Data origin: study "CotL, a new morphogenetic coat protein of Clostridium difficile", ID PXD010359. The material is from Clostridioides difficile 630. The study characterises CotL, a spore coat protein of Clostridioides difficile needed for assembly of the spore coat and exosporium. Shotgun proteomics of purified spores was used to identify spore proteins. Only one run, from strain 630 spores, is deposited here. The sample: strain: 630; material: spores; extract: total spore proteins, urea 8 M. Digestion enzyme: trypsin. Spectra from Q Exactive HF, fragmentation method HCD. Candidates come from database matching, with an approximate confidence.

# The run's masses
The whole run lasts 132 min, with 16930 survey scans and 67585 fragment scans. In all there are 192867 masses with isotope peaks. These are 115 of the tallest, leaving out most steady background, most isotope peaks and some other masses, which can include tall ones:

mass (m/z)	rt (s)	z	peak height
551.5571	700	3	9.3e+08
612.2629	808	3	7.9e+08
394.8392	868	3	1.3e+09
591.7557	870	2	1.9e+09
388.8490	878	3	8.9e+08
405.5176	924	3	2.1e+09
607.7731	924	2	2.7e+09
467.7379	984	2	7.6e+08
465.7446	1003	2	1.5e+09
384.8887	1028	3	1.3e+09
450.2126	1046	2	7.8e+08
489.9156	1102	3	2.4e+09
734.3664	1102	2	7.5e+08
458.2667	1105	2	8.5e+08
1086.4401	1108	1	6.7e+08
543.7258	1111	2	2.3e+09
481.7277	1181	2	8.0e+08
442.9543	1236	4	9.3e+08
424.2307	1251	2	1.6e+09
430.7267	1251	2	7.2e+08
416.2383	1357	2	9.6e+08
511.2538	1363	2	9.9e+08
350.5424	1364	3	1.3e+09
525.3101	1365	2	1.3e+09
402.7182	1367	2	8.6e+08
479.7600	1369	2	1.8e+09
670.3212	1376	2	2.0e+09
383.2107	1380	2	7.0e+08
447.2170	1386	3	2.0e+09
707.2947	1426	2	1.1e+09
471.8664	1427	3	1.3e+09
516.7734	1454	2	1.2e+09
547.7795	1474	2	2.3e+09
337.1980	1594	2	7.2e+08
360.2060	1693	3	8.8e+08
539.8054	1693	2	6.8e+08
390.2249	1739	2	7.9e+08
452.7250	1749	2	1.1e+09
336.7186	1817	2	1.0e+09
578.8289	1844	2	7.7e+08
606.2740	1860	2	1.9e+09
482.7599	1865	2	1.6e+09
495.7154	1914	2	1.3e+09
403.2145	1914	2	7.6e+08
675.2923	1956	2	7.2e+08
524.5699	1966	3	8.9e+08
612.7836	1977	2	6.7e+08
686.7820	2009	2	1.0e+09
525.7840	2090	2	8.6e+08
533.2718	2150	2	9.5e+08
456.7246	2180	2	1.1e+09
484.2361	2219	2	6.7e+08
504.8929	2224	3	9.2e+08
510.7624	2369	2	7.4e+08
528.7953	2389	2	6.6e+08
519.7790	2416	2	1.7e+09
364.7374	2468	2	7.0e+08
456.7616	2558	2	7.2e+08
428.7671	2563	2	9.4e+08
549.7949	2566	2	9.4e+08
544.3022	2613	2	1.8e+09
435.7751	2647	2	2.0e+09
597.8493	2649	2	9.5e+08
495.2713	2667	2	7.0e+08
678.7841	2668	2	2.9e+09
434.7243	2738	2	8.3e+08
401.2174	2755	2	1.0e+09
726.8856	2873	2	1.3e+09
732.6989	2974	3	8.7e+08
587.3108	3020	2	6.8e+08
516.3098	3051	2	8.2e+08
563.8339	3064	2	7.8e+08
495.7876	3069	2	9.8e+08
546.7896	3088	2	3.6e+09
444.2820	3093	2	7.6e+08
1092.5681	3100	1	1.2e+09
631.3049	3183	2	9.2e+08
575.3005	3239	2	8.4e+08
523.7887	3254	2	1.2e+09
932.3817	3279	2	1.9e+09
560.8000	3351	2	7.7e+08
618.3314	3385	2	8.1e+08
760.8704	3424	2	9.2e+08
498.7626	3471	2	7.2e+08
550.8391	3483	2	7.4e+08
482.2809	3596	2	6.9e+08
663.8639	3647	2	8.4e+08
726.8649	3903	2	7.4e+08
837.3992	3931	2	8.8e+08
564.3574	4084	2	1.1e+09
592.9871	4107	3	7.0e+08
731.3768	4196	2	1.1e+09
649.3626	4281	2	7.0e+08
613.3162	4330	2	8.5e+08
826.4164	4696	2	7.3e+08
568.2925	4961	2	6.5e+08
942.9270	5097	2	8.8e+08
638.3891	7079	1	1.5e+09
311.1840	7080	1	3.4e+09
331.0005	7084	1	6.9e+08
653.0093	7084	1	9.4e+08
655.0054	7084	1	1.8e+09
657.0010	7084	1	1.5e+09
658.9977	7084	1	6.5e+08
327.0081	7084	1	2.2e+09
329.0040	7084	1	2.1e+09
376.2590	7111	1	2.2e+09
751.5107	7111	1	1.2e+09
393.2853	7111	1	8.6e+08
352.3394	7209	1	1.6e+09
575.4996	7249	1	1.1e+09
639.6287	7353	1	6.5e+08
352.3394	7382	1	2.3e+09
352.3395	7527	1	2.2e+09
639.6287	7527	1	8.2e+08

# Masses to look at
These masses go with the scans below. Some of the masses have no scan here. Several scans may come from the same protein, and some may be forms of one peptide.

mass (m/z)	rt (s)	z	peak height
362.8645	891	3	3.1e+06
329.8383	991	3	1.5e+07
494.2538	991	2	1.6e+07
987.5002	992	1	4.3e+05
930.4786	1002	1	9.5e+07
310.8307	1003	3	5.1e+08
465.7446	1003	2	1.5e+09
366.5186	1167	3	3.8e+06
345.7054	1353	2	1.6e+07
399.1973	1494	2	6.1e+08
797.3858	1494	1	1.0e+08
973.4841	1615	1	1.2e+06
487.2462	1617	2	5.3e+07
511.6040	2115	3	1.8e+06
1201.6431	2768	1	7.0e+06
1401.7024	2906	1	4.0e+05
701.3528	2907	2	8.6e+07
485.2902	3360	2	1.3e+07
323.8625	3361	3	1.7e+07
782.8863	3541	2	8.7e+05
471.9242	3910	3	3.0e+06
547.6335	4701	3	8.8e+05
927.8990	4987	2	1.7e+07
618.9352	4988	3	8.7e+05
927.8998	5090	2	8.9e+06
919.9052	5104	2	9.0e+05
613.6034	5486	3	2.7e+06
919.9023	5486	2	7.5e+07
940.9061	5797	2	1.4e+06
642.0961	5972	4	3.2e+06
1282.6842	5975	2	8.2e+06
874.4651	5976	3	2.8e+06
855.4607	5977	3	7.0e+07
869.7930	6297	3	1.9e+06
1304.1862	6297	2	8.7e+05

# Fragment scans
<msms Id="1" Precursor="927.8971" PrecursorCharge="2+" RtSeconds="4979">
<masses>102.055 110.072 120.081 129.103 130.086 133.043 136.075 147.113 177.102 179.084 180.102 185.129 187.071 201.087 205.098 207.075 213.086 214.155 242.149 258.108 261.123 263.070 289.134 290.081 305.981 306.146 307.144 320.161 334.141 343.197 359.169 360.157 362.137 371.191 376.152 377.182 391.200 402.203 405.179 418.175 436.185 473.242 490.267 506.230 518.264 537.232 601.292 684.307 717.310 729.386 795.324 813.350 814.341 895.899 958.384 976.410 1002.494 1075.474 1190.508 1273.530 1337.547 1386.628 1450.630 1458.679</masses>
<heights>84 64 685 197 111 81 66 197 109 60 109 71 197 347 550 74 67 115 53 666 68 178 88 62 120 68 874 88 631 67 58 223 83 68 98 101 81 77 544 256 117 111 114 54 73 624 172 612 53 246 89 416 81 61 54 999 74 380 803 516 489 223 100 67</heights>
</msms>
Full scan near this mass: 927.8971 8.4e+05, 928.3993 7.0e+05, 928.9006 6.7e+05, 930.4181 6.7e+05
Peak annotations:
| m/z | ion |
|---|---|
| 147.113 | y1 |
| 307.144 | y2 |
| 436.185 | y3 |
| 537.232 | y4 |
| 684.307 | y5 |
| 813.350 | y6 |
| 976.410 | y7 |
| 1075.474 | y8 |
| 1190.508 | y9 |
| 1337.547 | y10 |
| 1450.630 | y11 |
| 205.098 | b2 |
| 334.141 | b3 |
| 405.179 | b4 |
| 518.264 | b5 |
| 129.103 | y1-H2O |
| 130.086 | y1-NH3 |
| 289.134 | y2-H2O |
| 418.175 | y3-H2O |
| 795.324 | y6-H2O |
| 958.384 | y7-H2O |
| 1386.628 | y11-CH4SO |
| 717.310 | y11-NH3++ |
| 177.102 | a2 |
| 306.146 | a3 |
| 377.182 | a4 |
| 490.267 | a5 |
| 895.899 | precursor-CH4SO++ |
| 185.129 | internal-AL |
| 187.071 | internal-GE |
| 201.087 | internal-EA |
| 258.108 | internal-GEA |
| 263.070 | internal-M(+15.99)D |
| 290.081 | internal-EC(+57.02) |
| 362.137 | internal-M(+15.99)DV |
| 371.191 | internal-GEAL |
| 376.152 | internal-LM(+15.99)D |
| 102.055 | E immonium |
| 120.081 | F immonium |
| 133.043 | C(cam) immonium |
| 136.075 | Y immonium |
Match: FGEALM(+15.99)DVYEFTEC(+57.02)K, 0.99
Source protein: Spore-coat protein, manganese catalase (cotCB, Q189E4)

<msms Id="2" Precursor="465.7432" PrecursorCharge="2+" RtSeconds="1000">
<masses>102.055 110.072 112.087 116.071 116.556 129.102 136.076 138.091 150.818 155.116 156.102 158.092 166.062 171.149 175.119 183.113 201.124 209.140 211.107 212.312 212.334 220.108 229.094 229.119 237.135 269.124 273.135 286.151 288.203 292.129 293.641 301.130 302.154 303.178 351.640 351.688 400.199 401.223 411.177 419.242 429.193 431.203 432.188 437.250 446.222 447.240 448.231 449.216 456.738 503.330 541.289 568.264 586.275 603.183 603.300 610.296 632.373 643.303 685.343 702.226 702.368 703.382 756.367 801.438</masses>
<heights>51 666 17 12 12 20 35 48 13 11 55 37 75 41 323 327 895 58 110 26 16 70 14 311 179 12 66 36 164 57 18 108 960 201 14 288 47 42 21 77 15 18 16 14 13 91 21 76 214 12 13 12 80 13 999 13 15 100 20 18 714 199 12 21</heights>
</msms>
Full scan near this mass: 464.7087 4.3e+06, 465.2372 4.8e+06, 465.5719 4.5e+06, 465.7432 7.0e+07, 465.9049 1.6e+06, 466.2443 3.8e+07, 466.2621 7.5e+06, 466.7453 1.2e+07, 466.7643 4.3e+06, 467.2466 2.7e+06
Peak annotations:
| m/z | ion |
|---|---|
| 175.119 | y1 |
| 303.178 | y2 |
| 603.300 | y4 |
| 302.154 | y4++ |
| 702.368 | y5 |
| 351.688 | y5++ |
| 801.438 | y6 |
| 401.223 | y6++ |
| 229.119 | b2 |
| 756.367 | b6 |
| 158.092 | y1-NH3 |
| 286.151 | y2-NH3 |
| 448.231 | y3-H2O |
| 449.216 | y3-NH3 |
| 586.275 | y4-NH3 |
| 293.641 | y4-NH3++ |
| 685.343 | y5-NH3 |
| 211.107 | b2-H2O |
| 447.240 | b4-H2O |
| 610.296 | b5-H2O |
| 102.055 | a1 |
| 201.124 | a2 |
| 456.738 | precursor-H2O++ |
| 209.140 | internal-VH-CO |
| 237.135 | internal-VH |
| 273.135 | internal-HY-CO |
| 292.129 | internal-YQ |
| 301.130 | internal-HY |
| 400.199 | internal-VHY |
| 110.072 | H immonium |
| 112.087 | R-NH3 immonium |
| 136.076 | Y immonium |
Match: EVVHYQR, 0.99
Source protein: Spore-coat protein, manganese catalase (cotCB, Q189E4)

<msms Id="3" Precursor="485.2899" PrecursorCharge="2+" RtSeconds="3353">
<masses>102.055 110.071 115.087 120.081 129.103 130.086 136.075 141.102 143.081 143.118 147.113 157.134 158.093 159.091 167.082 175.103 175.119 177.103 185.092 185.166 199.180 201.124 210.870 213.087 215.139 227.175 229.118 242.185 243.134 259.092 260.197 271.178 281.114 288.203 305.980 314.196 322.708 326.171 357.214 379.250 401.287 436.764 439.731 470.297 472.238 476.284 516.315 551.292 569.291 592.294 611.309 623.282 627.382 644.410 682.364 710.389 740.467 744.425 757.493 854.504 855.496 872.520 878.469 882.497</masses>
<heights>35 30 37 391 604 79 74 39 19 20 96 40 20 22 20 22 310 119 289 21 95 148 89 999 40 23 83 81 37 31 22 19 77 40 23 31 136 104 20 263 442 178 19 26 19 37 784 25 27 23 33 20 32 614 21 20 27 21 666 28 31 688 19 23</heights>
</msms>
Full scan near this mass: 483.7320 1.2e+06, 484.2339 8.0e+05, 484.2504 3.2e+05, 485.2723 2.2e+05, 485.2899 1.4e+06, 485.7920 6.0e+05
Peak annotations:
| m/z | ion |
|---|---|
| 175.119 | y1 |
| 288.203 | y2 |
| 401.287 | y3 |
| 516.315 | y4 |
| 644.410 | y5 |
| 322.708 | y5++ |
| 757.493 | y6 |
| 379.250 | y6++ |
| 872.520 | y7 |
| 436.764 | y7++ |
| 213.087 | b2 |
| 326.171 | b3 |
| 569.291 | b5 |
| 158.093 | y1-NH3 |
| 271.178 | y2-NH3 |
| 627.382 | y5-NH3 |
| 314.196 | y5-NH3++ |
| 740.467 | y6-NH3 |
| 854.504 | y7-H2O |
| 855.496 | y7-NH3 |
| 185.092 | a2 |
| 476.284 | precursor-H2O++ |
| 199.180 | internal-IL-CO |
| 201.124 | internal-DL-CO |
| 227.175 | internal-IL |
| 229.118 | internal-DL |
| 242.185 | internal-LK |
| 357.214 | internal-DLK |
| 470.297 | internal-LKDI |
| 472.238 | internal-DLKD |
Match: PDLKDILR, 0.99
Source protein: Spore-coat protein, manganese catalase (cotCB, Q189E4)

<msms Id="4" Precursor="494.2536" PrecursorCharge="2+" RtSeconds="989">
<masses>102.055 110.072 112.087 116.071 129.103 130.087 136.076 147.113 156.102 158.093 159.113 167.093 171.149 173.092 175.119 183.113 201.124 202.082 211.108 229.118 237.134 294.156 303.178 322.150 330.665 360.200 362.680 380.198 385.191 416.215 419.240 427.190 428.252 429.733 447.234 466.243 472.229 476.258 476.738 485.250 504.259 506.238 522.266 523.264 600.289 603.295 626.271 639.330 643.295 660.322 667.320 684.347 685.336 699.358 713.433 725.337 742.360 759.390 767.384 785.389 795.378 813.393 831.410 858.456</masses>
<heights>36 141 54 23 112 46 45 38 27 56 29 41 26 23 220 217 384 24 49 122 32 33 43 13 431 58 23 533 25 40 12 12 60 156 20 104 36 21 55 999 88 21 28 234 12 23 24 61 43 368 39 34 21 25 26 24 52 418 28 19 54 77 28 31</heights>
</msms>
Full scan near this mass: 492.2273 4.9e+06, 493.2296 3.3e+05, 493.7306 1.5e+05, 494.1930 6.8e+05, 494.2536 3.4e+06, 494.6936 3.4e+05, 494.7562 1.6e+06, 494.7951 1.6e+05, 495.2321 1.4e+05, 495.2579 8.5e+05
Compared with scan 2, this peptide measures about 57.02 Da heavier. The peaks in common include scan 2's b2, y1 and y2. Shifted by that mass, divided by the ion's charge: that scan's b6 to 813.393, y4 to 660.322, y4++ to 330.665, y5 to 759.390, y5++ to 380.198.
Peak annotations:
| m/z | ion |
|---|---|
| 175.119 | y1 |
| 303.178 | y2 |
| 466.243 | y3 |
| 660.322 | y4 |
| 330.665 | y4++ |
| 759.390 | y5 |
| 380.198 | y5++ |
| 858.456 | y6 |
| 429.733 | y6++ |
| 229.118 | b2 |
| 522.266 | b4 |
| 685.336 | b5 |
| 813.393 | b6 |
| 158.093 | y1-NH3 |
| 643.295 | y4-NH3 |
| 322.150 | y4-NH3++ |
| 742.360 | y5-NH3 |
| 211.108 | b2-H2O |
| 504.259 | b4-H2O |
| 667.320 | b5-H2O |
| 795.378 | b6-H2O |
| 102.055 | a1 |
| 201.124 | a2 |
| 785.389 | a6 |
| 485.250 | precursor-H2O++ |
| 294.156 | internal-VH(+57.02) |
| 110.072 | H immonium |
| 112.087 | R-NH3 immonium |
| 136.076 | Y immonium |
Match: EVVH(+57.02)YQR, 0.85 or something unlisted, 0.15
Source protein: Spore-coat protein, manganese catalase (cotCB, Q189E4)

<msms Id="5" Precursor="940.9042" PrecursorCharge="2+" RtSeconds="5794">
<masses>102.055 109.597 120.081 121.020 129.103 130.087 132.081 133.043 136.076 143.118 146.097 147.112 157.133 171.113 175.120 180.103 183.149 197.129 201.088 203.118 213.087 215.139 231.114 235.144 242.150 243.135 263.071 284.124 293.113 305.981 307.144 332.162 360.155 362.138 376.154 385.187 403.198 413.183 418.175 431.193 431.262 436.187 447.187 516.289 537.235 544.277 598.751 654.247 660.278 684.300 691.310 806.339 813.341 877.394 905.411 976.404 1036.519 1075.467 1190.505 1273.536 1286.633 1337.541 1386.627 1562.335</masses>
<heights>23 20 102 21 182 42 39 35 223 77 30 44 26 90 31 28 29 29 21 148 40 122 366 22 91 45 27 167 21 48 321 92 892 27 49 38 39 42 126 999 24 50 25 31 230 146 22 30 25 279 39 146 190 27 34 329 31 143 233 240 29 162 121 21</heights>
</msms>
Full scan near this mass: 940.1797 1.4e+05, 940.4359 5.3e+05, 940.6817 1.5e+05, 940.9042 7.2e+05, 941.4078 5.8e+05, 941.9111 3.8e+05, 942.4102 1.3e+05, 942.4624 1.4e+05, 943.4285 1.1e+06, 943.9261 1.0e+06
Compared with scan 1, the neutral mass is about 26.01 Da heavier. Shared peaks include scan 1's y3, y4, y5, y6, y7, y8, y9 and y10. Moved by the same mass: scan 1's b2 to 231.114, b3 to 360.155, b4 to 431.193, b5 to 544.277.
Peak annotations:
| m/z | ion |
|---|---|
| 147.112 | y1 |
| 307.144 | y2 |
| 436.187 | y3 |
| 537.235 | y4 |
| 684.300 | y5 |
| 813.341 | y6 |
| 976.404 | y7 |
| 1075.467 | y8 |
| 1190.505 | y9 |
| 1337.541 | y10 |
| 231.114 | b2 |
| 360.155 | b3 |
| 431.193 | b4 |
| 544.277 | b5 |
| 691.310 | b6 |
| 806.339 | b7 |
| 905.411 | b8 |
| 129.103 | y1-H2O |
| 130.087 | y1-NH3 |
| 418.175 | y3-H2O |
| 1273.536 | y10-CH4SO |
| 1386.627 | y11-CH4SO |
| 413.183 | b4-H2O |
| 146.097 | a1 |
| 203.118 | a2 |
| 332.162 | a3 |
| 403.198 | a4 |
| 201.088 | internal-EA |
| 263.071 | internal-M(+15.99)D |
| 293.113 | internal-YE |
| 362.138 | internal-M(+15.99)DV |
| 376.154 | internal-LM(+15.99)D |
| 102.055 | E immonium |
| 120.081 | F immonium |
| 133.043 | C(cam) immonium |
| 136.076 | Y immonium |
Match: (+26.02)-FGEALM(+15.99)DVYEFTEC(+57.02)K, 0.90
Source protein: Spore-coat protein, manganese catalase (cotCB, Q189E4)

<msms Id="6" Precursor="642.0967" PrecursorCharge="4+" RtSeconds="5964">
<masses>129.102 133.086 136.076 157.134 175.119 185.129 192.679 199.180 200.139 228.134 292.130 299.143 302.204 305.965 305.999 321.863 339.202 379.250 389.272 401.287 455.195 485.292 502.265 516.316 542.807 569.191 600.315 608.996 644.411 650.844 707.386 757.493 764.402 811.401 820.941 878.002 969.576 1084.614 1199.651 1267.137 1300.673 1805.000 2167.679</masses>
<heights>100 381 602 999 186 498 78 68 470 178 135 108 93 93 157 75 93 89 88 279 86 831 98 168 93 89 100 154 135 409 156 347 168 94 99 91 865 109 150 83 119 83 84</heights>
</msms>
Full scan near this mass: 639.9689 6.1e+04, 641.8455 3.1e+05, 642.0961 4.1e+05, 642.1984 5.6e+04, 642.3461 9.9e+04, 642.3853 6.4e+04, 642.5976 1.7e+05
Peak annotations:
| m/z | ion |
|---|---|
| 175.119 | y1 |
| 401.287 | y3 |
| 516.316 | y4 |
| 644.411 | y5 |
| 757.493 | y6 |
| 379.250 | y6++ |
| 969.576 | y8 |
| 485.292 | y8++ |
| 1084.614 | y9 |
| 542.807 | y9++ |
| 600.315 | y10++ |
| 1300.673 | y11 |
| 650.844 | y11++ |
| 707.386 | y12++ |
| 764.402 | y13++ |
| 820.941 | y14++ |
| 185.129 | b2 |
| 811.401 | b7 |
| 339.202 | b4-H2O |
| 502.265 | b5-H2O |
| 157.134 | a2 |
| 200.139 | internal-IN-CO |
| 228.134 | internal-IN |
| 292.130 | internal-YQ |
| 455.195 | internal-YYQ |
| 136.076 | Y immonium |
Match: ALATYYQLINLTDDPDLKDILR with an M+1 precursor, 0.99
Source protein: Spore-coat protein, manganese catalase (cotCB, Q189E4)

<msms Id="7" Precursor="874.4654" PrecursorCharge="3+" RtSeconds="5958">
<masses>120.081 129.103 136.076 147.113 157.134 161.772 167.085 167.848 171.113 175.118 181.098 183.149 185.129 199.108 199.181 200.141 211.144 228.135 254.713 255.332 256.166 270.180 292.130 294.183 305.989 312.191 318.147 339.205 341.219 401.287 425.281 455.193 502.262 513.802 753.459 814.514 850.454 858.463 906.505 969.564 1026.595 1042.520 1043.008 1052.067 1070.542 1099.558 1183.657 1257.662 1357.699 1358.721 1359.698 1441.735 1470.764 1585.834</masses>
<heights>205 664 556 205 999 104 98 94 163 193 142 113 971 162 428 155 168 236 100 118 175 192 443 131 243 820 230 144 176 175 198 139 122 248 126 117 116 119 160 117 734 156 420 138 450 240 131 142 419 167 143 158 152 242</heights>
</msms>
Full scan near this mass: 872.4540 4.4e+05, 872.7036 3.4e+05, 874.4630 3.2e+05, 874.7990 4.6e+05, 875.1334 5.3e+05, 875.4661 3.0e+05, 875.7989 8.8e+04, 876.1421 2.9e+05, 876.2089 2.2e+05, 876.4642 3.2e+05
Peak annotations:
| m/z | ion |
|---|---|
| 175.118 | y1 |
| 401.287 | y3 |
| 814.514 | y6 |
| 1026.595 | y8 |
| 513.802 | y8++ |
| 1357.699 | y11 |
| 185.129 | b2 |
| 256.166 | b3 |
| 339.205 | b4-H2O |
| 502.262 | b5-H2O |
| 157.134 | a2 |
| 341.219 | internal-LIN |
| 455.193 | internal-YYQ |
| 136.076 | Y immonium |
Match: ALATYYQLINLTDDPDLK(+57.02)DILR, 0.35 or ALATYYQLINLTDDPDLKD(+57.02)ILR, 0.05 or something unlisted, 0.60
Source protein: Spore-coat protein, manganese catalase (cotCB, Q189E4), if the peptide is right

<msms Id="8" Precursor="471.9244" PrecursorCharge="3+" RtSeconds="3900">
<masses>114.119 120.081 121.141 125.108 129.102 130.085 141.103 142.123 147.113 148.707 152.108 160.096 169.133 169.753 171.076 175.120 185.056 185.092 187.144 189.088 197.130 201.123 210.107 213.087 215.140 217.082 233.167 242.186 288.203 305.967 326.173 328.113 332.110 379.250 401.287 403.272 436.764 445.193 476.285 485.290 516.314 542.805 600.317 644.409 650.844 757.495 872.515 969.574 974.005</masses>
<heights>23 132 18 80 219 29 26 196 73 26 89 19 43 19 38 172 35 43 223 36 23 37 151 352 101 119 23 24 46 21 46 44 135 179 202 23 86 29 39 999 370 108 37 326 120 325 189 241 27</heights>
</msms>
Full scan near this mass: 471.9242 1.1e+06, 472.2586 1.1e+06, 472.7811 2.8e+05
Compared with scan 3, the neutral mass is about 444.19 Da heavier. The peaks in common include that scan's y2, y3, y4, y5, y6, y6++, y7 and y7++.
Peak annotations:
| m/z | ion |
|---|---|
| 175.120 | y1 |
| 288.203 | y2 |
| 401.287 | y3 |
| 516.314 | y4 |
| 644.409 | y5 |
| 757.495 | y6 |
| 379.250 | y6++ |
| 872.515 | y7 |
| 436.764 | y7++ |
| 969.574 | y8 |
| 485.290 | y8++ |
| 542.805 | y9++ |
| 600.317 | y10++ |
| 650.844 | y11++ |
| 215.140 | b2 |
| 445.193 | b4 |
| 476.285 | y8-H2O++ |
| 197.130 | b2-H2O |
| 187.144 | a2 |
| 185.092 | internal-DP-CO |
| 189.088 | internal-TD-CO |
| 213.087 | internal-DP |
| 217.082 | internal-TD |
| 242.186 | internal-LK |
| 326.173 | internal-PDL |
| 328.113 | internal-DDP |
| 332.110 | internal-TDD |
Match: LTDDPDLKDILR, 0.99
Source protein: Spore-coat protein, manganese catalase (cotCB, Q189E4)

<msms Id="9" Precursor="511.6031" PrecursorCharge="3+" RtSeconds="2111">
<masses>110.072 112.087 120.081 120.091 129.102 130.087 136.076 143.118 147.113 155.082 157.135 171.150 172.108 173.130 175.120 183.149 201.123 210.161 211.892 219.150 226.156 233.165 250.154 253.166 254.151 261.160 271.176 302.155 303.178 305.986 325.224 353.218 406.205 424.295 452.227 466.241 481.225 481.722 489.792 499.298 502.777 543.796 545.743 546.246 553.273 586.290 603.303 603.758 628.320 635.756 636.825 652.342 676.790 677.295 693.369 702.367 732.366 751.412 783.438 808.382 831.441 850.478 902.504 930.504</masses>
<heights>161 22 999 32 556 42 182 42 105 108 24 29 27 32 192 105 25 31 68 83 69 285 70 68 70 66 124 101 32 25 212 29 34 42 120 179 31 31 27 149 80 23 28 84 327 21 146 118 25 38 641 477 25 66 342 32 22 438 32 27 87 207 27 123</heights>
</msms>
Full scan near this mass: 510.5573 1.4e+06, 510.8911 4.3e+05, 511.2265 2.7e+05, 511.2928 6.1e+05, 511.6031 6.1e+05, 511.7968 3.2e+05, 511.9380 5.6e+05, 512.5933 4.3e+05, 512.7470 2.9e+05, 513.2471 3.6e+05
Relative to scan 4, this peptide measures about 545.29 Da heavier. Shared peaks include scan 4's y1, y2 and y3.
Peak annotations:
| m/z | ion |
|---|---|
| 175.120 | y1 |
| 303.178 | y2 |
| 466.241 | y3 |
| 603.303 | y4 |
| 302.155 | y4++ |
| 702.367 | y5 |
| 543.796 | y8++ |
| 636.825 | y10++ |
| 693.369 | y11++ |
| 261.160 | b2 |
| 732.366 | b6 |
| 831.441 | b7 |
| 930.504 | b8 |
| 628.320 | y10-NH3++ |
| 233.165 | a2 |
| 110.072 | H immonium |
| 112.087 | R-NH3 immonium |
| 120.081 | F immonium |
| 136.076 | Y immonium |
Match: FLGEREVVHYQR, 0.99
Source protein: Spore-coat protein, manganese catalase (cotCB, Q189E4)

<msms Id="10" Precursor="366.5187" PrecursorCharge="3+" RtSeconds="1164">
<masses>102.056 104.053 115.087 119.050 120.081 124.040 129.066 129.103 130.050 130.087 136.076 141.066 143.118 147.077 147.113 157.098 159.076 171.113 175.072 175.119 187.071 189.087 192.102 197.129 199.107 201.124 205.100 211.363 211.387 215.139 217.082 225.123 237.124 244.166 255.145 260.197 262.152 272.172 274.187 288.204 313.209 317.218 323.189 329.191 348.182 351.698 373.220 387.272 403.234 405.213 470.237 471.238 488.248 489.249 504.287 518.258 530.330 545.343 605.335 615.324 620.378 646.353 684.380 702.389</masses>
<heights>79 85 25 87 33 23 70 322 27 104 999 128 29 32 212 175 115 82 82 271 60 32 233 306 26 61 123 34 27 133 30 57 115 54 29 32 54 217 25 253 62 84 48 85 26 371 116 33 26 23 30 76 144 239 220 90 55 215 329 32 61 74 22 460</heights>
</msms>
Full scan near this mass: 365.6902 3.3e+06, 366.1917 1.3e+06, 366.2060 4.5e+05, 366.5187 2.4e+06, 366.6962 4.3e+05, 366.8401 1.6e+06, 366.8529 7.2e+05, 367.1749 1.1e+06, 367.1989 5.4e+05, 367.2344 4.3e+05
Peak annotations:
| m/z | ion |
|---|---|
| 175.119 | y1 |
| 262.152 | y2 |
| 504.287 | y4 |
| 605.335 | y5 |
| 702.389 | y6 |
| 351.698 | y6++ |
| 684.380 | y6-H2O |
| 237.124 | a2 |
| 104.053 | M immonium |
| 136.076 | Y immonium |
Match: YTMPTGK(+57.02)SR, 0.70 or something unlisted, 0.30
Source protein: Spore-coat protein, manganese catalase (cotCB, Q189E4), if the peptide is right

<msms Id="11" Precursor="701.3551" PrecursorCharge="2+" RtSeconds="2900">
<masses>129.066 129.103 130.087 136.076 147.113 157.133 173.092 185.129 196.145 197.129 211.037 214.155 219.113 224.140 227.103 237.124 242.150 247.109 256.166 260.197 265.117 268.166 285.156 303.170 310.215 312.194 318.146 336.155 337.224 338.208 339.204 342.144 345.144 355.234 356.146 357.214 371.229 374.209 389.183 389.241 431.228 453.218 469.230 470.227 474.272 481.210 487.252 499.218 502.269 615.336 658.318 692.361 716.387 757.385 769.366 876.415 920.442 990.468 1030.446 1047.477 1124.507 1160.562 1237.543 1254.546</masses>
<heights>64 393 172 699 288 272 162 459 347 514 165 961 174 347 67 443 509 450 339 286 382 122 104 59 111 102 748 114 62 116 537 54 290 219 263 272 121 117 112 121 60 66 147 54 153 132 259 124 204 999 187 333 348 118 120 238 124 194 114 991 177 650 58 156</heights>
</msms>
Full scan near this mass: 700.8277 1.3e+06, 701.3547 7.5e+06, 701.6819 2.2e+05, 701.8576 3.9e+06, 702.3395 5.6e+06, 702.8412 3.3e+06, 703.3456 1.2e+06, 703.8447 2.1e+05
Peak annotations:
| m/z | ion |
|---|---|
| 147.113 | y1 |
| 260.197 | y2 |
| 389.241 | y3 |
| 615.336 | y5 |
| 716.387 | y6 |
| 876.415 | y7 |
| 990.468 | y8 |
| 1047.477 | y9 |
| 1160.562 | y10 |
| 242.150 | b2 |
| 355.234 | b3 |
| 129.103 | y1-H2O |
| 130.087 | y1-NH3 |
| 371.229 | y3-H2O |
| 1030.446 | y9-NH3 |
| 224.140 | b2-H2O |
| 337.224 | b3-H2O |
| 338.208 | b3-NH3 |
| 769.366 | b7-H2O |
| 1124.507 | b10-H2O |
| 214.155 | a2 |
| 692.361 | precursor-H2O++ |
| 227.103 | internal-PE |
| 285.156 | internal-IGN |
| 356.146 | internal-PEE |
| 469.230 | internal-PEEL |
Match: QLIGNC(+57.02)TPEELK, 0.99
Source protein: Spore-coat protein, manganese catalase (cotCB, Q189E4)

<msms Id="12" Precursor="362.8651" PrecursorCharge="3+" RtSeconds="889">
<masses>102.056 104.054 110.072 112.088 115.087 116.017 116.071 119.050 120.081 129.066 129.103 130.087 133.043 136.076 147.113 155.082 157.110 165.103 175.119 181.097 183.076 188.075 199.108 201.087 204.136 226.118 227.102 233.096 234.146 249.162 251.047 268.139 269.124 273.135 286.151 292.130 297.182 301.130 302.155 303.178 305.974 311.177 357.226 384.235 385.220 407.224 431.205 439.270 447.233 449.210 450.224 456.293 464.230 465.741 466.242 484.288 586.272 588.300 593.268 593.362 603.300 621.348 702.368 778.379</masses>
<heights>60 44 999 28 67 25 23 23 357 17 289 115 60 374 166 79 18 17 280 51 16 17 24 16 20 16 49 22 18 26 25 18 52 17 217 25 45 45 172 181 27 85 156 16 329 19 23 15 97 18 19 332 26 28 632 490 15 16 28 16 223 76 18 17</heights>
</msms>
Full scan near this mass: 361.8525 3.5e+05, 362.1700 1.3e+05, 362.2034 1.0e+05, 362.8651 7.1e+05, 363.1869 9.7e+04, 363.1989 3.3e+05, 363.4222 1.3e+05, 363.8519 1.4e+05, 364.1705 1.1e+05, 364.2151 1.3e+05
Relative to scan 4, this peptide measures about 99.08 Da heavier. Shared peaks include scan 4's y1, y2 and y3. Moved by the same mass: scan 4's b4 to 621.348 (b5 here).
Peak annotations:
| m/z | ion |
|---|---|
| 175.119 | y1 |
| 303.178 | y2 |
| 466.242 | y3 |
| 603.300 | y4 |
| 302.155 | y4++ |
| 702.368 | y5 |
| 465.741 | y7++ |
| 286.151 | b2 |
| 385.220 | b3 |
| 484.288 | b4 |
| 621.348 | b5 |
| 311.177 | b5++ |
| 157.110 | y1-H2O |
| 449.210 | y3-NH3 |
| 586.272 | y4-NH3 |
| 268.139 | b2-H2O |
| 269.124 | b2-NH3 |
| 357.226 | a3 |
| 456.293 | a4 |
| 273.135 | internal-HY-CO |
| 292.130 | internal-YQ |
| 301.130 | internal-HY |
| 102.056 | E immonium |
| 110.072 | H immonium |
| 112.088 | R-NH3 immonium |
| 136.076 | Y immonium |
Match: REVVHYQR, 0.99
Source protein: Spore-coat protein, manganese catalase (cotCB, Q189E4)

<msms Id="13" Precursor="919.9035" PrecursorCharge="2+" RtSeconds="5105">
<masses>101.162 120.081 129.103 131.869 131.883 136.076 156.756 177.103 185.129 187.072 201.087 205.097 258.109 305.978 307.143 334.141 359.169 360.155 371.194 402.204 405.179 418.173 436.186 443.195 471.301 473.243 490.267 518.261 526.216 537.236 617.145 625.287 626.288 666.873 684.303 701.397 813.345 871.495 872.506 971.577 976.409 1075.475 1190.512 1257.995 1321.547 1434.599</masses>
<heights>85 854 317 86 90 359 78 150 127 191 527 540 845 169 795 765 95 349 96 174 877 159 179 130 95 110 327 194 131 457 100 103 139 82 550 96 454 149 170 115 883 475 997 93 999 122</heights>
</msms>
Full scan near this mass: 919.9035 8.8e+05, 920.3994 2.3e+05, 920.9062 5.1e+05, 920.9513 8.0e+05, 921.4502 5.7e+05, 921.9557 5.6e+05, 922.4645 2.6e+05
Compared with scan 1, the neutral mass is about 15.99 Da lighter. The peaks in common include scan 1's y2, y3, y4, y5, y6, y7, y8 and y9. Moved by the same mass: that scan's y10 to 1321.547.
Peak annotations:
| m/z | ion |
|---|---|
| 307.143 | y2 |
| 436.186 | y3 |
| 537.236 | y4 |
| 684.303 | y5 |
| 813.345 | y6 |
| 976.409 | y7 |
| 1075.475 | y8 |
| 1190.512 | y9 |
| 1321.547 | y10 |
| 205.097 | b2 |
| 334.141 | b3 |
| 405.179 | b4 |
| 518.261 | b5 |
| 129.103 | y1-H2O |
| 418.173 | y3-H2O |
| 177.103 | a2 |
| 490.267 | a5 |
| 185.129 | internal-AL |
| 187.072 | internal-GE |
| 201.087 | internal-EA |
| 258.109 | internal-GEA |
| 371.194 | internal-GEAL |
| 120.081 | F immonium |
| 136.076 | Y immonium |
Match: FGEALMDVYEFTEC(+57.02)K, 0.99
Source protein: Spore-coat protein, manganese catalase (cotCB, Q189E4)

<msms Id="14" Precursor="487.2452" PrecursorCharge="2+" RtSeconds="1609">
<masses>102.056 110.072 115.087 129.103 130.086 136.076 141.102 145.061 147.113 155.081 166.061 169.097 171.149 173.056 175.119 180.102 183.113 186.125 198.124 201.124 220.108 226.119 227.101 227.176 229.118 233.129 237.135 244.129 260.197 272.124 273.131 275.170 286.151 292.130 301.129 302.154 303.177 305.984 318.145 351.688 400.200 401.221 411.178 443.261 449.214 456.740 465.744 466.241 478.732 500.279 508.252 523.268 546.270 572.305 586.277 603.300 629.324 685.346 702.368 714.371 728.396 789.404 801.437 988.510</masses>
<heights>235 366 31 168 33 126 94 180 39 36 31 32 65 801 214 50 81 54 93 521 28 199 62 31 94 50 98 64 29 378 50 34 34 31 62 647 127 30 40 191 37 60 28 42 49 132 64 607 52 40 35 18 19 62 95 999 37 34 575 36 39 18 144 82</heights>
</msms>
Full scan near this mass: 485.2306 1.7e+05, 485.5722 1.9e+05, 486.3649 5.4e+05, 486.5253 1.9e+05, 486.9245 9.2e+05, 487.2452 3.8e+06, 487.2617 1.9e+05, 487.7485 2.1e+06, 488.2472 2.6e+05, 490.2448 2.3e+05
Compared with scan 4, this peptide measures about 14.02 Da lighter. Shared peaks include that scan's y1, y2 and y3. Moved by the same mass: scan 4's b4 to 508.252.
Peak annotations:
| m/z | ion |
|---|---|
| 175.119 | y1 |
| 303.177 | y2 |
| 466.241 | y3 |
| 603.300 | y4 |
| 302.154 | y4++ |
| 702.368 | y5 |
| 351.688 | y5++ |
| 801.437 | y6 |
| 401.221 | y6++ |
| 173.056 | b1 |
| 272.124 | b2 |
| 508.252 | b4 |
| 286.151 | y2-NH3 |
| 449.214 | y3-NH3 |
| 586.277 | y4-NH3 |
| 685.346 | y5-NH3 |
| 145.061 | a1 |
| 244.129 | a2 |
| 478.732 | precursor-NH3++ |
| 237.135 | internal-VH |
| 292.130 | internal-YQ |
| 301.129 | internal-HY |
| 400.200 | internal-VHY |
| 102.056 | E immonium |
| 110.072 | H immonium |
| 136.076 | Y immonium |
Match: (+43.01)-EVVHYQR, 0.90
Source protein: Spore-coat protein, manganese catalase (cotCB, Q189E4)

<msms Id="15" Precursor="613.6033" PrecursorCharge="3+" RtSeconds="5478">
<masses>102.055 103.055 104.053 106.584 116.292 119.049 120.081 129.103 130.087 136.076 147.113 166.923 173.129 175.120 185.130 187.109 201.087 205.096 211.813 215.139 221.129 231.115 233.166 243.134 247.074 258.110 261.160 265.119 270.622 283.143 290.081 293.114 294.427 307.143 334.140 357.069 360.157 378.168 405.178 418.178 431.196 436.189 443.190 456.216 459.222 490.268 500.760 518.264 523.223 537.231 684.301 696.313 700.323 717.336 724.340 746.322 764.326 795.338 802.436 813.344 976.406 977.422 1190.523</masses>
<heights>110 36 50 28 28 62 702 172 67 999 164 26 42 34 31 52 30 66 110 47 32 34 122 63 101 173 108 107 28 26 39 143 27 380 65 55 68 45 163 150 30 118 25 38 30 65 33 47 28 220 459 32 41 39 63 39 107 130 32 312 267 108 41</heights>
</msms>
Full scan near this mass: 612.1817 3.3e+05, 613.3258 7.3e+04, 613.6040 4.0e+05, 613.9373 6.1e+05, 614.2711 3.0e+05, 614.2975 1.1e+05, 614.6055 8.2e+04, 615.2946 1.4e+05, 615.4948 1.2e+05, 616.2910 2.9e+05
The same neutral mass as scan 13, in a different charge state, but 6 min later. The peaks in common include that scan's b5, y2, y3, y4, y5, y6, y7 and y9.
Peak annotations:
| m/z | ion |
|---|---|
| 147.113 | y1 |
| 307.143 | y2 |
| 436.189 | y3 |
| 537.231 | y4 |
| 684.301 | y5 |
| 813.344 | y6 |
| 976.406 | y7 |
| 1190.523 | y9 |
| 205.096 | b2 |
| 334.140 | b3 |
| 405.178 | b4 |
| 518.264 | b5 |
| 764.326 | b7 |
| 129.103 | y1-H2O |
| 130.087 | y1-NH3 |
| 418.178 | y3-H2O |
| 795.338 | y6-H2O |
| 746.322 | b7-H2O |
| 490.268 | a5 |
| 185.130 | internal-AL |
| 201.087 | internal-EA |
| 247.074 | internal-MD |
| 258.110 | internal-GEA |
| 265.119 | internal-YE-CO |
| 290.081 | internal-EC(+57.02) |
| 293.114 | internal-YE |
| 360.157 | internal-LMD |
| 378.168 | internal-DVY |
| 431.196 | internal-ALMD |
| 102.055 | E immonium |
| 104.053 | M immonium |
| 120.081 | F immonium |
| 136.076 | Y immonium |
Match: FGEALMDVYEFTEC(+57.02)K, 0.99
Source protein: Spore-coat protein, manganese catalase (cotCB, Q189E4)

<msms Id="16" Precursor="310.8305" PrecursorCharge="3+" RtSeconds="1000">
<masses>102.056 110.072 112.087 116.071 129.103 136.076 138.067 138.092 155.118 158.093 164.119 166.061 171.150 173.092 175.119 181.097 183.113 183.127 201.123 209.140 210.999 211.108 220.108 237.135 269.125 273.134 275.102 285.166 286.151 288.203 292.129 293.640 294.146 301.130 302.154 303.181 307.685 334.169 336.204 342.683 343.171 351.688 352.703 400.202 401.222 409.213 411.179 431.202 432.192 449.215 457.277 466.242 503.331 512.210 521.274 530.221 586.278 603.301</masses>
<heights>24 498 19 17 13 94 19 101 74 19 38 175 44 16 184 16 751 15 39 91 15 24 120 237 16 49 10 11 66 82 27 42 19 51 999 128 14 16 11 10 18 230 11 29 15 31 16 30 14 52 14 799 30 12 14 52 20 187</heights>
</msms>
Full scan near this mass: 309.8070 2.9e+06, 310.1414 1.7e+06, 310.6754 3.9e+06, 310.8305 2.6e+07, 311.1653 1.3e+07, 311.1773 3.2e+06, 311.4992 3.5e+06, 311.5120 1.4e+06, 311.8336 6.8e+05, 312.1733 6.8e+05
Same neutral mass as scan 2, in a different charge state and at about the same time. The peaks in common include that scan's y1, y2, y4, y4++, y5++ and y6++.
Peak annotations:
| m/z | ion |
|---|---|
| 175.119 | y1 |
| 303.181 | y2 |
| 466.242 | y3 |
| 603.301 | y4 |
| 302.154 | y4++ |
| 351.688 | y5++ |
| 401.222 | y6++ |
| 158.093 | y1-NH3 |
| 285.166 | y2-H2O |
| 286.151 | y2-NH3 |
| 449.215 | y3-NH3 |
| 586.278 | y4-NH3 |
| 293.640 | y4-NH3++ |
| 343.171 | y5-NH3++ |
| 211.108 | b2-H2O |
| 102.056 | a1 |
| 201.123 | a2 |
| 209.140 | internal-VH-CO |
| 237.135 | internal-VH |
| 273.134 | internal-HY-CO |
| 292.129 | internal-YQ |
| 301.130 | internal-HY |
| 336.204 | internal-VVH |
| 400.202 | internal-VHY |
| 110.072 | H immonium |
| 112.087 | R-NH3 immonium |
| 136.076 | Y immonium |
Match: EVVHYQR, 0.99
Source protein: Spore-coat protein, manganese catalase (cotCB, Q189E4)

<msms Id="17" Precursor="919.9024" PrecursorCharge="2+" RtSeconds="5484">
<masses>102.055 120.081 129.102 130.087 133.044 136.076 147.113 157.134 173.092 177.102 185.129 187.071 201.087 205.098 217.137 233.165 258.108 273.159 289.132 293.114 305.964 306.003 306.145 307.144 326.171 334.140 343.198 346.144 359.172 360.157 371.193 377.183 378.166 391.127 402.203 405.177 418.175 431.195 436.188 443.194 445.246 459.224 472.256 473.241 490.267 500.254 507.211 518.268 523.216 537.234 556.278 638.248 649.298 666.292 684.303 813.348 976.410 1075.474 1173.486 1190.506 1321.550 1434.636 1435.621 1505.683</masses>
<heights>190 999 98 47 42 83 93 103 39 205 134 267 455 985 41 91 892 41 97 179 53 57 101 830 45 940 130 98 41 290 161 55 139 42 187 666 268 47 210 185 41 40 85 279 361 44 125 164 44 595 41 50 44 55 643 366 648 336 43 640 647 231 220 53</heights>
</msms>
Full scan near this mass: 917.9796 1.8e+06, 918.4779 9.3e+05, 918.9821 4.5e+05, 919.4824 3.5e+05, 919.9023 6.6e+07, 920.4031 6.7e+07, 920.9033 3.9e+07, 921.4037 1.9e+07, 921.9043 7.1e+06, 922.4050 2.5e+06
Same neutral mass as scan 15, at another charge and at about the same time. Shared peaks include that scan's y1, y2, y3, y4, y5, y6, y7 and y9.
Peak annotations:
| m/z | ion |
|---|---|
| 147.113 | y1 |
| 307.144 | y2 |
| 436.188 | y3 |
| 537.234 | y4 |
| 684.303 | y5 |
| 813.348 | y6 |
| 976.410 | y7 |
| 1075.474 | y8 |
| 1190.506 | y9 |
| 1321.550 | y10 |
| 1434.636 | y11 |
| 205.098 | b2 |
| 334.140 | b3 |
| 405.177 | b4 |
| 649.298 | b6 |
| 129.102 | y1-H2O |
| 130.087 | y1-NH3 |
| 289.132 | y2-H2O |
| 418.175 | y3-H2O |
| 666.292 | y5-H2O |
| 1173.486 | y9-NH3 |
| 500.254 | b5-H2O |
| 177.102 | a2 |
| 306.145 | a3 |
| 377.183 | a4 |
| 157.134 | internal-AL-CO |
| 173.092 | internal-EA-CO |
| 185.129 | internal-AL |
| 187.071 | internal-GE |
| 201.087 | internal-EA |
| 258.108 | internal-GEA |
| 293.114 | internal-YE |
| 346.144 | internal-MDV |
| 360.157 | internal-LMD |
| 371.193 | internal-GEAL |
| 378.166 | internal-DVY |
| 391.127 | internal-TEC(+57.02) |
| 431.195 | internal-ALMD |
| 459.224 | internal-LMDV |
| 507.211 | internal-DVYE |
| 102.055 | E immonium |
| 120.081 | F immonium |
| 133.044 | C(cam) immonium |
| 136.076 | Y immonium |
Match: FGEALMDVYEFTEC(+57.02)K, 0.99
Source protein: Spore-coat protein, manganese catalase (cotCB, Q189E4)

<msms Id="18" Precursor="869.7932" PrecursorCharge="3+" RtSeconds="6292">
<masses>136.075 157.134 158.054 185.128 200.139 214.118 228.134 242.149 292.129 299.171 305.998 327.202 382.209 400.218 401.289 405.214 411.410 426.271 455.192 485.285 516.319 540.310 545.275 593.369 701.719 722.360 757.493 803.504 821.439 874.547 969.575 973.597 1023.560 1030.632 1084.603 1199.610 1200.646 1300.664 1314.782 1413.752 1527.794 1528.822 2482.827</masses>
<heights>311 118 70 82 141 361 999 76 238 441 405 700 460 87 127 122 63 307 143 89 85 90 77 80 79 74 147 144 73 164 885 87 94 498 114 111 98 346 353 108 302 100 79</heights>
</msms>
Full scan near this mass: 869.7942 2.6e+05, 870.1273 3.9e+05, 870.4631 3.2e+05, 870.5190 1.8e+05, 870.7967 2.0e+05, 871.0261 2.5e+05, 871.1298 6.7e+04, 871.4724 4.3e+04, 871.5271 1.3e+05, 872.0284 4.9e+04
Relative to scan 8, this peptide measures about 1193.61 Da heavier. The peaks in common include scan 8's y3, y4, y6, y8 and y8++.
Peak annotations:
| m/z | ion |
|---|---|
| 401.289 | y3 |
| 516.319 | y4 |
| 757.493 | y6 |
| 969.575 | y8 |
| 485.285 | y8++ |
| 1084.603 | y9 |
| 1199.610 | y10 |
| 1300.664 | y11 |
| 1413.752 | y12 |
| 1527.794 | y13 |
| 228.134 | b2 |
| 299.171 | b3 |
| 400.218 | b4 |
| 382.209 | b4-H2O |
| 545.275 | b5-H2O |
| 200.139 | a2 |
| 157.134 | internal-LA-CO |
| 185.128 | internal-LA |
| 242.149 | internal-QL |
| 292.129 | internal-YQ |
| 405.214 | internal-YQL |
| 455.192 | internal-YYQ |
| 136.075 | Y immonium |
Match: (+43.01)-ALATYYQLINLTDDPDLKDILR, 0.90
Source protein: Spore-coat protein, manganese catalase (cotCB, Q189E4)

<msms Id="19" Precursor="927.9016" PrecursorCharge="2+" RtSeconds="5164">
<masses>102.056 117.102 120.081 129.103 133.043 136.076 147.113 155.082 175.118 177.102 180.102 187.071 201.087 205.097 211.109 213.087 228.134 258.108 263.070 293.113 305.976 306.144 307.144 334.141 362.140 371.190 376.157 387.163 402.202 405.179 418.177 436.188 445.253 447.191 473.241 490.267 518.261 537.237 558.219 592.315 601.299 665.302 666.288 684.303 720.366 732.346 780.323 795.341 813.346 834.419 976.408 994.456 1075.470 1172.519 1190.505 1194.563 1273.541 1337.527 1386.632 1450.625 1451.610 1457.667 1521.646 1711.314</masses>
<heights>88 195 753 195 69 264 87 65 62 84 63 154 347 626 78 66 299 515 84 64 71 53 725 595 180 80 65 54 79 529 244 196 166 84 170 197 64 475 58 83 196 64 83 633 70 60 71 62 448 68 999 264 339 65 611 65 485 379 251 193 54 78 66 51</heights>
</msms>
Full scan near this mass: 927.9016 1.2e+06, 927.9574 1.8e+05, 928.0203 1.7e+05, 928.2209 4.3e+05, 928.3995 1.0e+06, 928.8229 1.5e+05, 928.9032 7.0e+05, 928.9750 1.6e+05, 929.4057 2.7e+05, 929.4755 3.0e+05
Same precursor as scan 1, but 3 min later. Shared peaks include scan 1's y4, y5, y6, y7, y8, y9, y10 and y11.
Peak annotations:
| m/z | ion |
|---|---|
| 147.113 | y1 |
| 307.144 | y2 |
| 436.188 | y3 |
| 537.237 | y4 |
| 684.303 | y5 |
| 813.346 | y6 |
| 976.408 | y7 |
| 1075.470 | y8 |
| 1190.505 | y9 |
| 1337.527 | y10 |
| 1450.625 | y11 |
| 1521.646 | y12 |
| 205.097 | b2 |
| 334.141 | b3 |
| 405.179 | b4 |
| 518.261 | b5 |
| 665.302 | b6 |
| 780.323 | b7 |
| 129.103 | y1-H2O |
| 418.177 | y3-H2O |
| 666.288 | y5-H2O |
| 795.341 | y6-H2O |
| 1273.541 | y10-CH4SO |
| 1386.632 | y11-CH4SO |
| 1457.667 | y12-CH4SO |
| 387.163 | b4-H2O |
| 601.299 | b6-CH4SO |
| 177.102 | a2 |
| 306.144 | a3 |
| 490.267 | a5 |
| 187.071 | internal-GE |
| 201.087 | internal-EA |
| 258.108 | internal-GEA |
| 263.070 | internal-M(+15.99)D |
| 293.113 | internal-YE |
| 362.140 | internal-M(+15.99)DV |
| 371.190 | internal-GEAL |
| 376.157 | internal-LM(+15.99)D |
| 447.191 | internal-ALM(+15.99)D |
| 102.056 | E immonium |
| 120.081 | F immonium |
| 133.043 | C(cam) immonium |
| 136.076 | Y immonium |
Match: FGEALM(+15.99)DVYEFTEC(+57.02)K, 0.99
Source protein: Spore-coat protein, manganese catalase (cotCB, Q189E4)

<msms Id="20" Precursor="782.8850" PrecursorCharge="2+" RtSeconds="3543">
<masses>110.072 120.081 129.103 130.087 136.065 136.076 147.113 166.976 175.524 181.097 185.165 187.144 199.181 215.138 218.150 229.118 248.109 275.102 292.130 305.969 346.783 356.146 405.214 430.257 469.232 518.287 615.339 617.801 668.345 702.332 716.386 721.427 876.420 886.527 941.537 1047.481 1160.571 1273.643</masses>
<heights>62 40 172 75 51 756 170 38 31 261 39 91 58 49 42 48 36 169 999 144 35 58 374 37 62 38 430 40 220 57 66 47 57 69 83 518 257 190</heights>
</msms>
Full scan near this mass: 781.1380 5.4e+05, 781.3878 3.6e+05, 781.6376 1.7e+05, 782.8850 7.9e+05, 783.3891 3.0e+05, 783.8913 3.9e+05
Relative to scan 11, the neutral mass is about 163.06 Da heavier. Recurring here: that scan's y1, y5, y6, y7 and y10. Shifted by that mass: scan 11's b2 to 405.214 (b3 here), b3 to 518.287 (b4 here).
Peak annotations:
| m/z | ion |
|---|---|
| 147.113 | y1 |
| 615.339 | y5 |
| 716.386 | y6 |
| 876.420 | y7 |
| 1160.571 | y10 |
| 1273.643 | y11 |
| 292.130 | b2 |
| 405.214 | b3 |
| 518.287 | b4 |
| 1047.481 | b9 |
| 129.103 | y1-H2O |
| 130.087 | y1-NH3 |
| 275.102 | b2-NH3 |
| 356.146 | internal-PEE |
| 469.232 | internal-PEEL |
| 136.076 | Y immonium |
Match: YQLIGNC(+57.02)TPEELK, 0.99
Source protein: Spore-coat protein, manganese catalase (cotCB, Q189E4)

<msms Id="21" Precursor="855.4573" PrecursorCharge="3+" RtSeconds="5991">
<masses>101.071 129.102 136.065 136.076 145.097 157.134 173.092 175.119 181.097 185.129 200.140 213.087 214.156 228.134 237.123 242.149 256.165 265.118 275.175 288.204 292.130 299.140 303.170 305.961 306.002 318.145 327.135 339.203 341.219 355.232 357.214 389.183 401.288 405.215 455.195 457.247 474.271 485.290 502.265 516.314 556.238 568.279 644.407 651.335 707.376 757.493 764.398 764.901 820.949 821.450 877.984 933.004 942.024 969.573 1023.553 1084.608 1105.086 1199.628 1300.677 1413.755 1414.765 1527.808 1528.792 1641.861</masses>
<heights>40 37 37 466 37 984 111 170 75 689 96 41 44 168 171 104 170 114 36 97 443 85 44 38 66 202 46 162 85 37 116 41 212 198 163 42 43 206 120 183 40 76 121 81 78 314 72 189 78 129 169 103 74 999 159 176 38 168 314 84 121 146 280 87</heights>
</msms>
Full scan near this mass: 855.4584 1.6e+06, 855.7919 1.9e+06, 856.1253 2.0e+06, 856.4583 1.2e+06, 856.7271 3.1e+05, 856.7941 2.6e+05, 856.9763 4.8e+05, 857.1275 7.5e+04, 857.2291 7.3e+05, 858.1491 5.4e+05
Relative to scan 18, the neutral mass is about 43.01 Da lighter. Recurring here: scan 18's y6, y8, y8++, y9, y10, y11, y12 and y13. Moved by the same mass: that scan's b2 to 185.129, b3 to 256.165, b4 to 357.214.
Peak annotations:
| m/z | ion |
|---|---|
| 175.119 | y1 |
| 288.204 | y2 |
| 401.288 | y3 |
| 516.314 | y4 |
| 644.407 | y5 |
| 757.493 | y6 |
| 969.573 | y8 |
| 485.290 | y8++ |
| 1084.608 | y9 |
| 1199.628 | y10 |
| 1300.677 | y11 |
| 1413.755 | y12 |
| 707.376 | y12++ |
| 1527.808 | y13 |
| 764.398 | y13++ |
| 820.949 | y14++ |
| 185.129 | b2 |
| 256.165 | b3 |
| 357.214 | b4 |
| 933.004 | y16-NH3++ |
| 339.203 | b4-H2O |
| 502.265 | b5-H2O |
| 157.134 | a2 |
| 145.097 | internal-AT-CO |
| 173.092 | internal-AT |
| 200.140 | internal-IN-CO |
| 213.087 | internal-DP |
| 214.156 | internal-QL-CO |
| 228.134 | internal-IN |
| 237.123 | internal-TY-CO |
| 242.149 | internal-QL |
| 265.118 | internal-TY |
| 292.130 | internal-YQ |
| 299.140 | internal-YY-CO |
| 327.135 | internal-YY |
| 341.219 | internal-LIN |
| 355.232 | internal-QLI |
| 405.215 | internal-YQL |
| 455.195 | internal-YYQ |
| 556.238 | internal-TYYQ |
| 568.279 | internal-YYQL |
| 101.071 | Q immonium |
| 136.076 | Y immonium |
| 821.450 | y14++ 13C |
| 1414.765 | y12 13C |
Match: ALATYYQLINLTDDPDLKDILR, 0.99
Source protein: Spore-coat protein, manganese catalase (cotCB, Q189E4)

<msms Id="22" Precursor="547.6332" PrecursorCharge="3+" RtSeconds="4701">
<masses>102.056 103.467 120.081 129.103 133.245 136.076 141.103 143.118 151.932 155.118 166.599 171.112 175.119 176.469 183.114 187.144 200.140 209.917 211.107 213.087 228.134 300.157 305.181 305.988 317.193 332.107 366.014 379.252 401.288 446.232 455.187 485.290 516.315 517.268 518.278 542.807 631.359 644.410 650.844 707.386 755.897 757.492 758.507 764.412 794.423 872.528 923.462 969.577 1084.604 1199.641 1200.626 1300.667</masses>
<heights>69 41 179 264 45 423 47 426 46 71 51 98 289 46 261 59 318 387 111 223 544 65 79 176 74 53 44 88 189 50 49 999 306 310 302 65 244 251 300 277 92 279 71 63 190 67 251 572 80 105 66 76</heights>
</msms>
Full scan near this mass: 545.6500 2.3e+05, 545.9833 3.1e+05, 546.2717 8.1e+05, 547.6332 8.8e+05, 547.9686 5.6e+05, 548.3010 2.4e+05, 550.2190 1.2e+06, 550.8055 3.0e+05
Against scan 8, the neutral mass is about 227.13 Da heavier. Shared peaks include scan 8's y5, y6, y6++, y7, y8, y8++, y9++ and y11++.
Peak annotations:
| m/z | ion |
|---|---|
| 175.119 | y1 |
| 401.288 | y3 |
| 516.315 | y4 |
| 644.410 | y5 |
| 757.492 | y6 |
| 379.252 | y6++ |
| 872.528 | y7 |
| 969.577 | y8 |
| 485.290 | y8++ |
| 1084.604 | y9 |
| 542.807 | y9++ |
| 1199.641 | y10 |
| 1300.667 | y11 |
| 650.844 | y11++ |
| 707.386 | y12++ |
| 764.412 | y13++ |
| 228.134 | b2 |
| 755.897 | y13-NH3++ |
| 211.107 | b2-NH3 |
| 200.140 | a2 |
| 213.087 | internal-DP |
| 332.107 | internal-TDD |
Match: INLTDDPDLKDILR, 0.99
Source protein: Spore-coat protein, manganese catalase (cotCB, Q189E4)

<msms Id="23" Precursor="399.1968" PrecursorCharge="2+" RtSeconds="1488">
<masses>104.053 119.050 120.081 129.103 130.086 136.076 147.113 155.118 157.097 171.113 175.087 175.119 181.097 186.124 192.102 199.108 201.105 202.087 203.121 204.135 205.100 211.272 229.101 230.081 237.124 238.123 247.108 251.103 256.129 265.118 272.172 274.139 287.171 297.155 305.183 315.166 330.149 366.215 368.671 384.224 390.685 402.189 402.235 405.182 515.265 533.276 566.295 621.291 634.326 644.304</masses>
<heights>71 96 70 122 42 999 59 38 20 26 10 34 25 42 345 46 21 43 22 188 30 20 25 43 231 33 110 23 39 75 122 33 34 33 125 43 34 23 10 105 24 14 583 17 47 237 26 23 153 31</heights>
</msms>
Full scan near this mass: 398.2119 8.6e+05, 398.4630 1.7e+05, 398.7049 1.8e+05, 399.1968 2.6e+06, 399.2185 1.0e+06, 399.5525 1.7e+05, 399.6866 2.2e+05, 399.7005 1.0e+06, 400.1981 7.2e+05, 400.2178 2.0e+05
Peak annotations:
| m/z | ion |
|---|---|
| 147.113 | y1 |
| 204.135 | y2 |
| 305.183 | y3 |
| 402.235 | y4 |
| 533.276 | y5 |
| 634.326 | y6 |
| 265.118 | b2 |
| 129.103 | y1-H2O |
| 130.086 | y1-NH3 |
| 186.124 | y2-H2O |
| 287.171 | y3-H2O |
| 384.224 | y4-H2O |
| 515.265 | y5-H2O |
| 247.108 | b2-H2O |
| 237.124 | a2 |
| 390.685 | precursor-NH3++ |
| 171.113 | internal-PT-CO |
| 181.097 | internal-PT-H2O |
| 199.108 | internal-PT |
| 201.105 | internal-MP-CO |
| 229.101 | internal-MP |
| 256.129 | internal-PTG |
| 330.149 | internal-TMP |
| 104.053 | M immonium |
| 136.076 | Y immonium |
Match: YTMPTGK, 0.99
Source protein: Spore-coat protein, manganese catalase (cotCB, Q189E4)

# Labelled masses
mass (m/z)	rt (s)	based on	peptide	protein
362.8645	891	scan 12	REVVHYQR	cotCB
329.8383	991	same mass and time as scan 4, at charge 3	EVVH(+57.02)YQR	cotCB
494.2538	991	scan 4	EVVH(+57.02)YQR	cotCB
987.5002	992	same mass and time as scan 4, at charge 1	EVVH(+57.02)YQR	cotCB
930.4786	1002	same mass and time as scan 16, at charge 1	EVVHYQR	cotCB
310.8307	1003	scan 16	EVVHYQR	cotCB
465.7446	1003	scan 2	EVVHYQR	cotCB
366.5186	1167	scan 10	YTMPTGK(+57.02)SR (uncertain)	cotCB, if the peptide is right
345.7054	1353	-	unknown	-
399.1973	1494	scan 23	YTMPTGK	cotCB
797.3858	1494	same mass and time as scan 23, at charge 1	YTMPTGK	cotCB
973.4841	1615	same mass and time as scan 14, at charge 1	(+43.01)-EVVHYQR	cotCB
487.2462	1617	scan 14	(+43.01)-EVVHYQR	cotCB
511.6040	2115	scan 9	FLGEREVVHYQR	cotCB
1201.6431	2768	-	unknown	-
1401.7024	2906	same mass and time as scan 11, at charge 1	QLIGNC(+57.02)TPEELK	cotCB
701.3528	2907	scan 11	QLIGNC(+57.02)TPEELK	cotCB
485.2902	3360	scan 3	PDLKDILR	cotCB
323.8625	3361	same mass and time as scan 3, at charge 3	PDLKDILR	cotCB
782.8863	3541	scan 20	YQLIGNC(+57.02)TPEELK	cotCB
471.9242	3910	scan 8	LTDDPDLKDILR	cotCB
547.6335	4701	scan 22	INLTDDPDLKDILR	cotCB
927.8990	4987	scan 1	FGEALM(+15.99)DVYEFTEC(+57.02)K	cotCB
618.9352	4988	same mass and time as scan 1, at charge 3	FGEALM(+15.99)DVYEFTEC(+57.02)K	cotCB
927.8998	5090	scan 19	FGEALM(+15.99)DVYEFTEC(+57.02)K	cotCB
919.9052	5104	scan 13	FGEALMDVYEFTEC(+57.02)K	cotCB
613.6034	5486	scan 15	FGEALMDVYEFTEC(+57.02)K	cotCB
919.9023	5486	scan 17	FGEALMDVYEFTEC(+57.02)K	cotCB
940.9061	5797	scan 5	(+26.02)-FGEALM(+15.99)DVYEFTEC(+57.02)K	cotCB
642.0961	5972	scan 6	ALATYYQLINLTDDPDLKDILR with an M+1 precursor	cotCB
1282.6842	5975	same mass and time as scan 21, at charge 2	ALATYYQLINLTDDPDLKDILR	cotCB
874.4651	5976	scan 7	ALATYYQLINLTDDPDLK(+57.02)DILR (only a guess)	cotCB, if the peptide is right
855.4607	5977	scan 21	ALATYYQLINLTDDPDLKDILR	cotCB
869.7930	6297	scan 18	(+43.01)-ALATYYQLINLTDDPDLKDILR	cotCB
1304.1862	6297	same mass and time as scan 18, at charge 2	(+43.01)-ALATYYQLINLTDDPDLKDILR	cotCB

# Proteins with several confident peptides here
- Scans 1, 2, 3, 4, 5, 6, 8, 9, 11, 12, 13, 14, 15, 16, 17, 18, 19, 20, 21, 22 and 23: 11 peptides of Spore-coat protein, manganese catalase (cotCB, Q189E4). These scans cover residues 47-53, 77-89 and 139-187 of its 190 residues. Scans 7 and 10 may belong here too.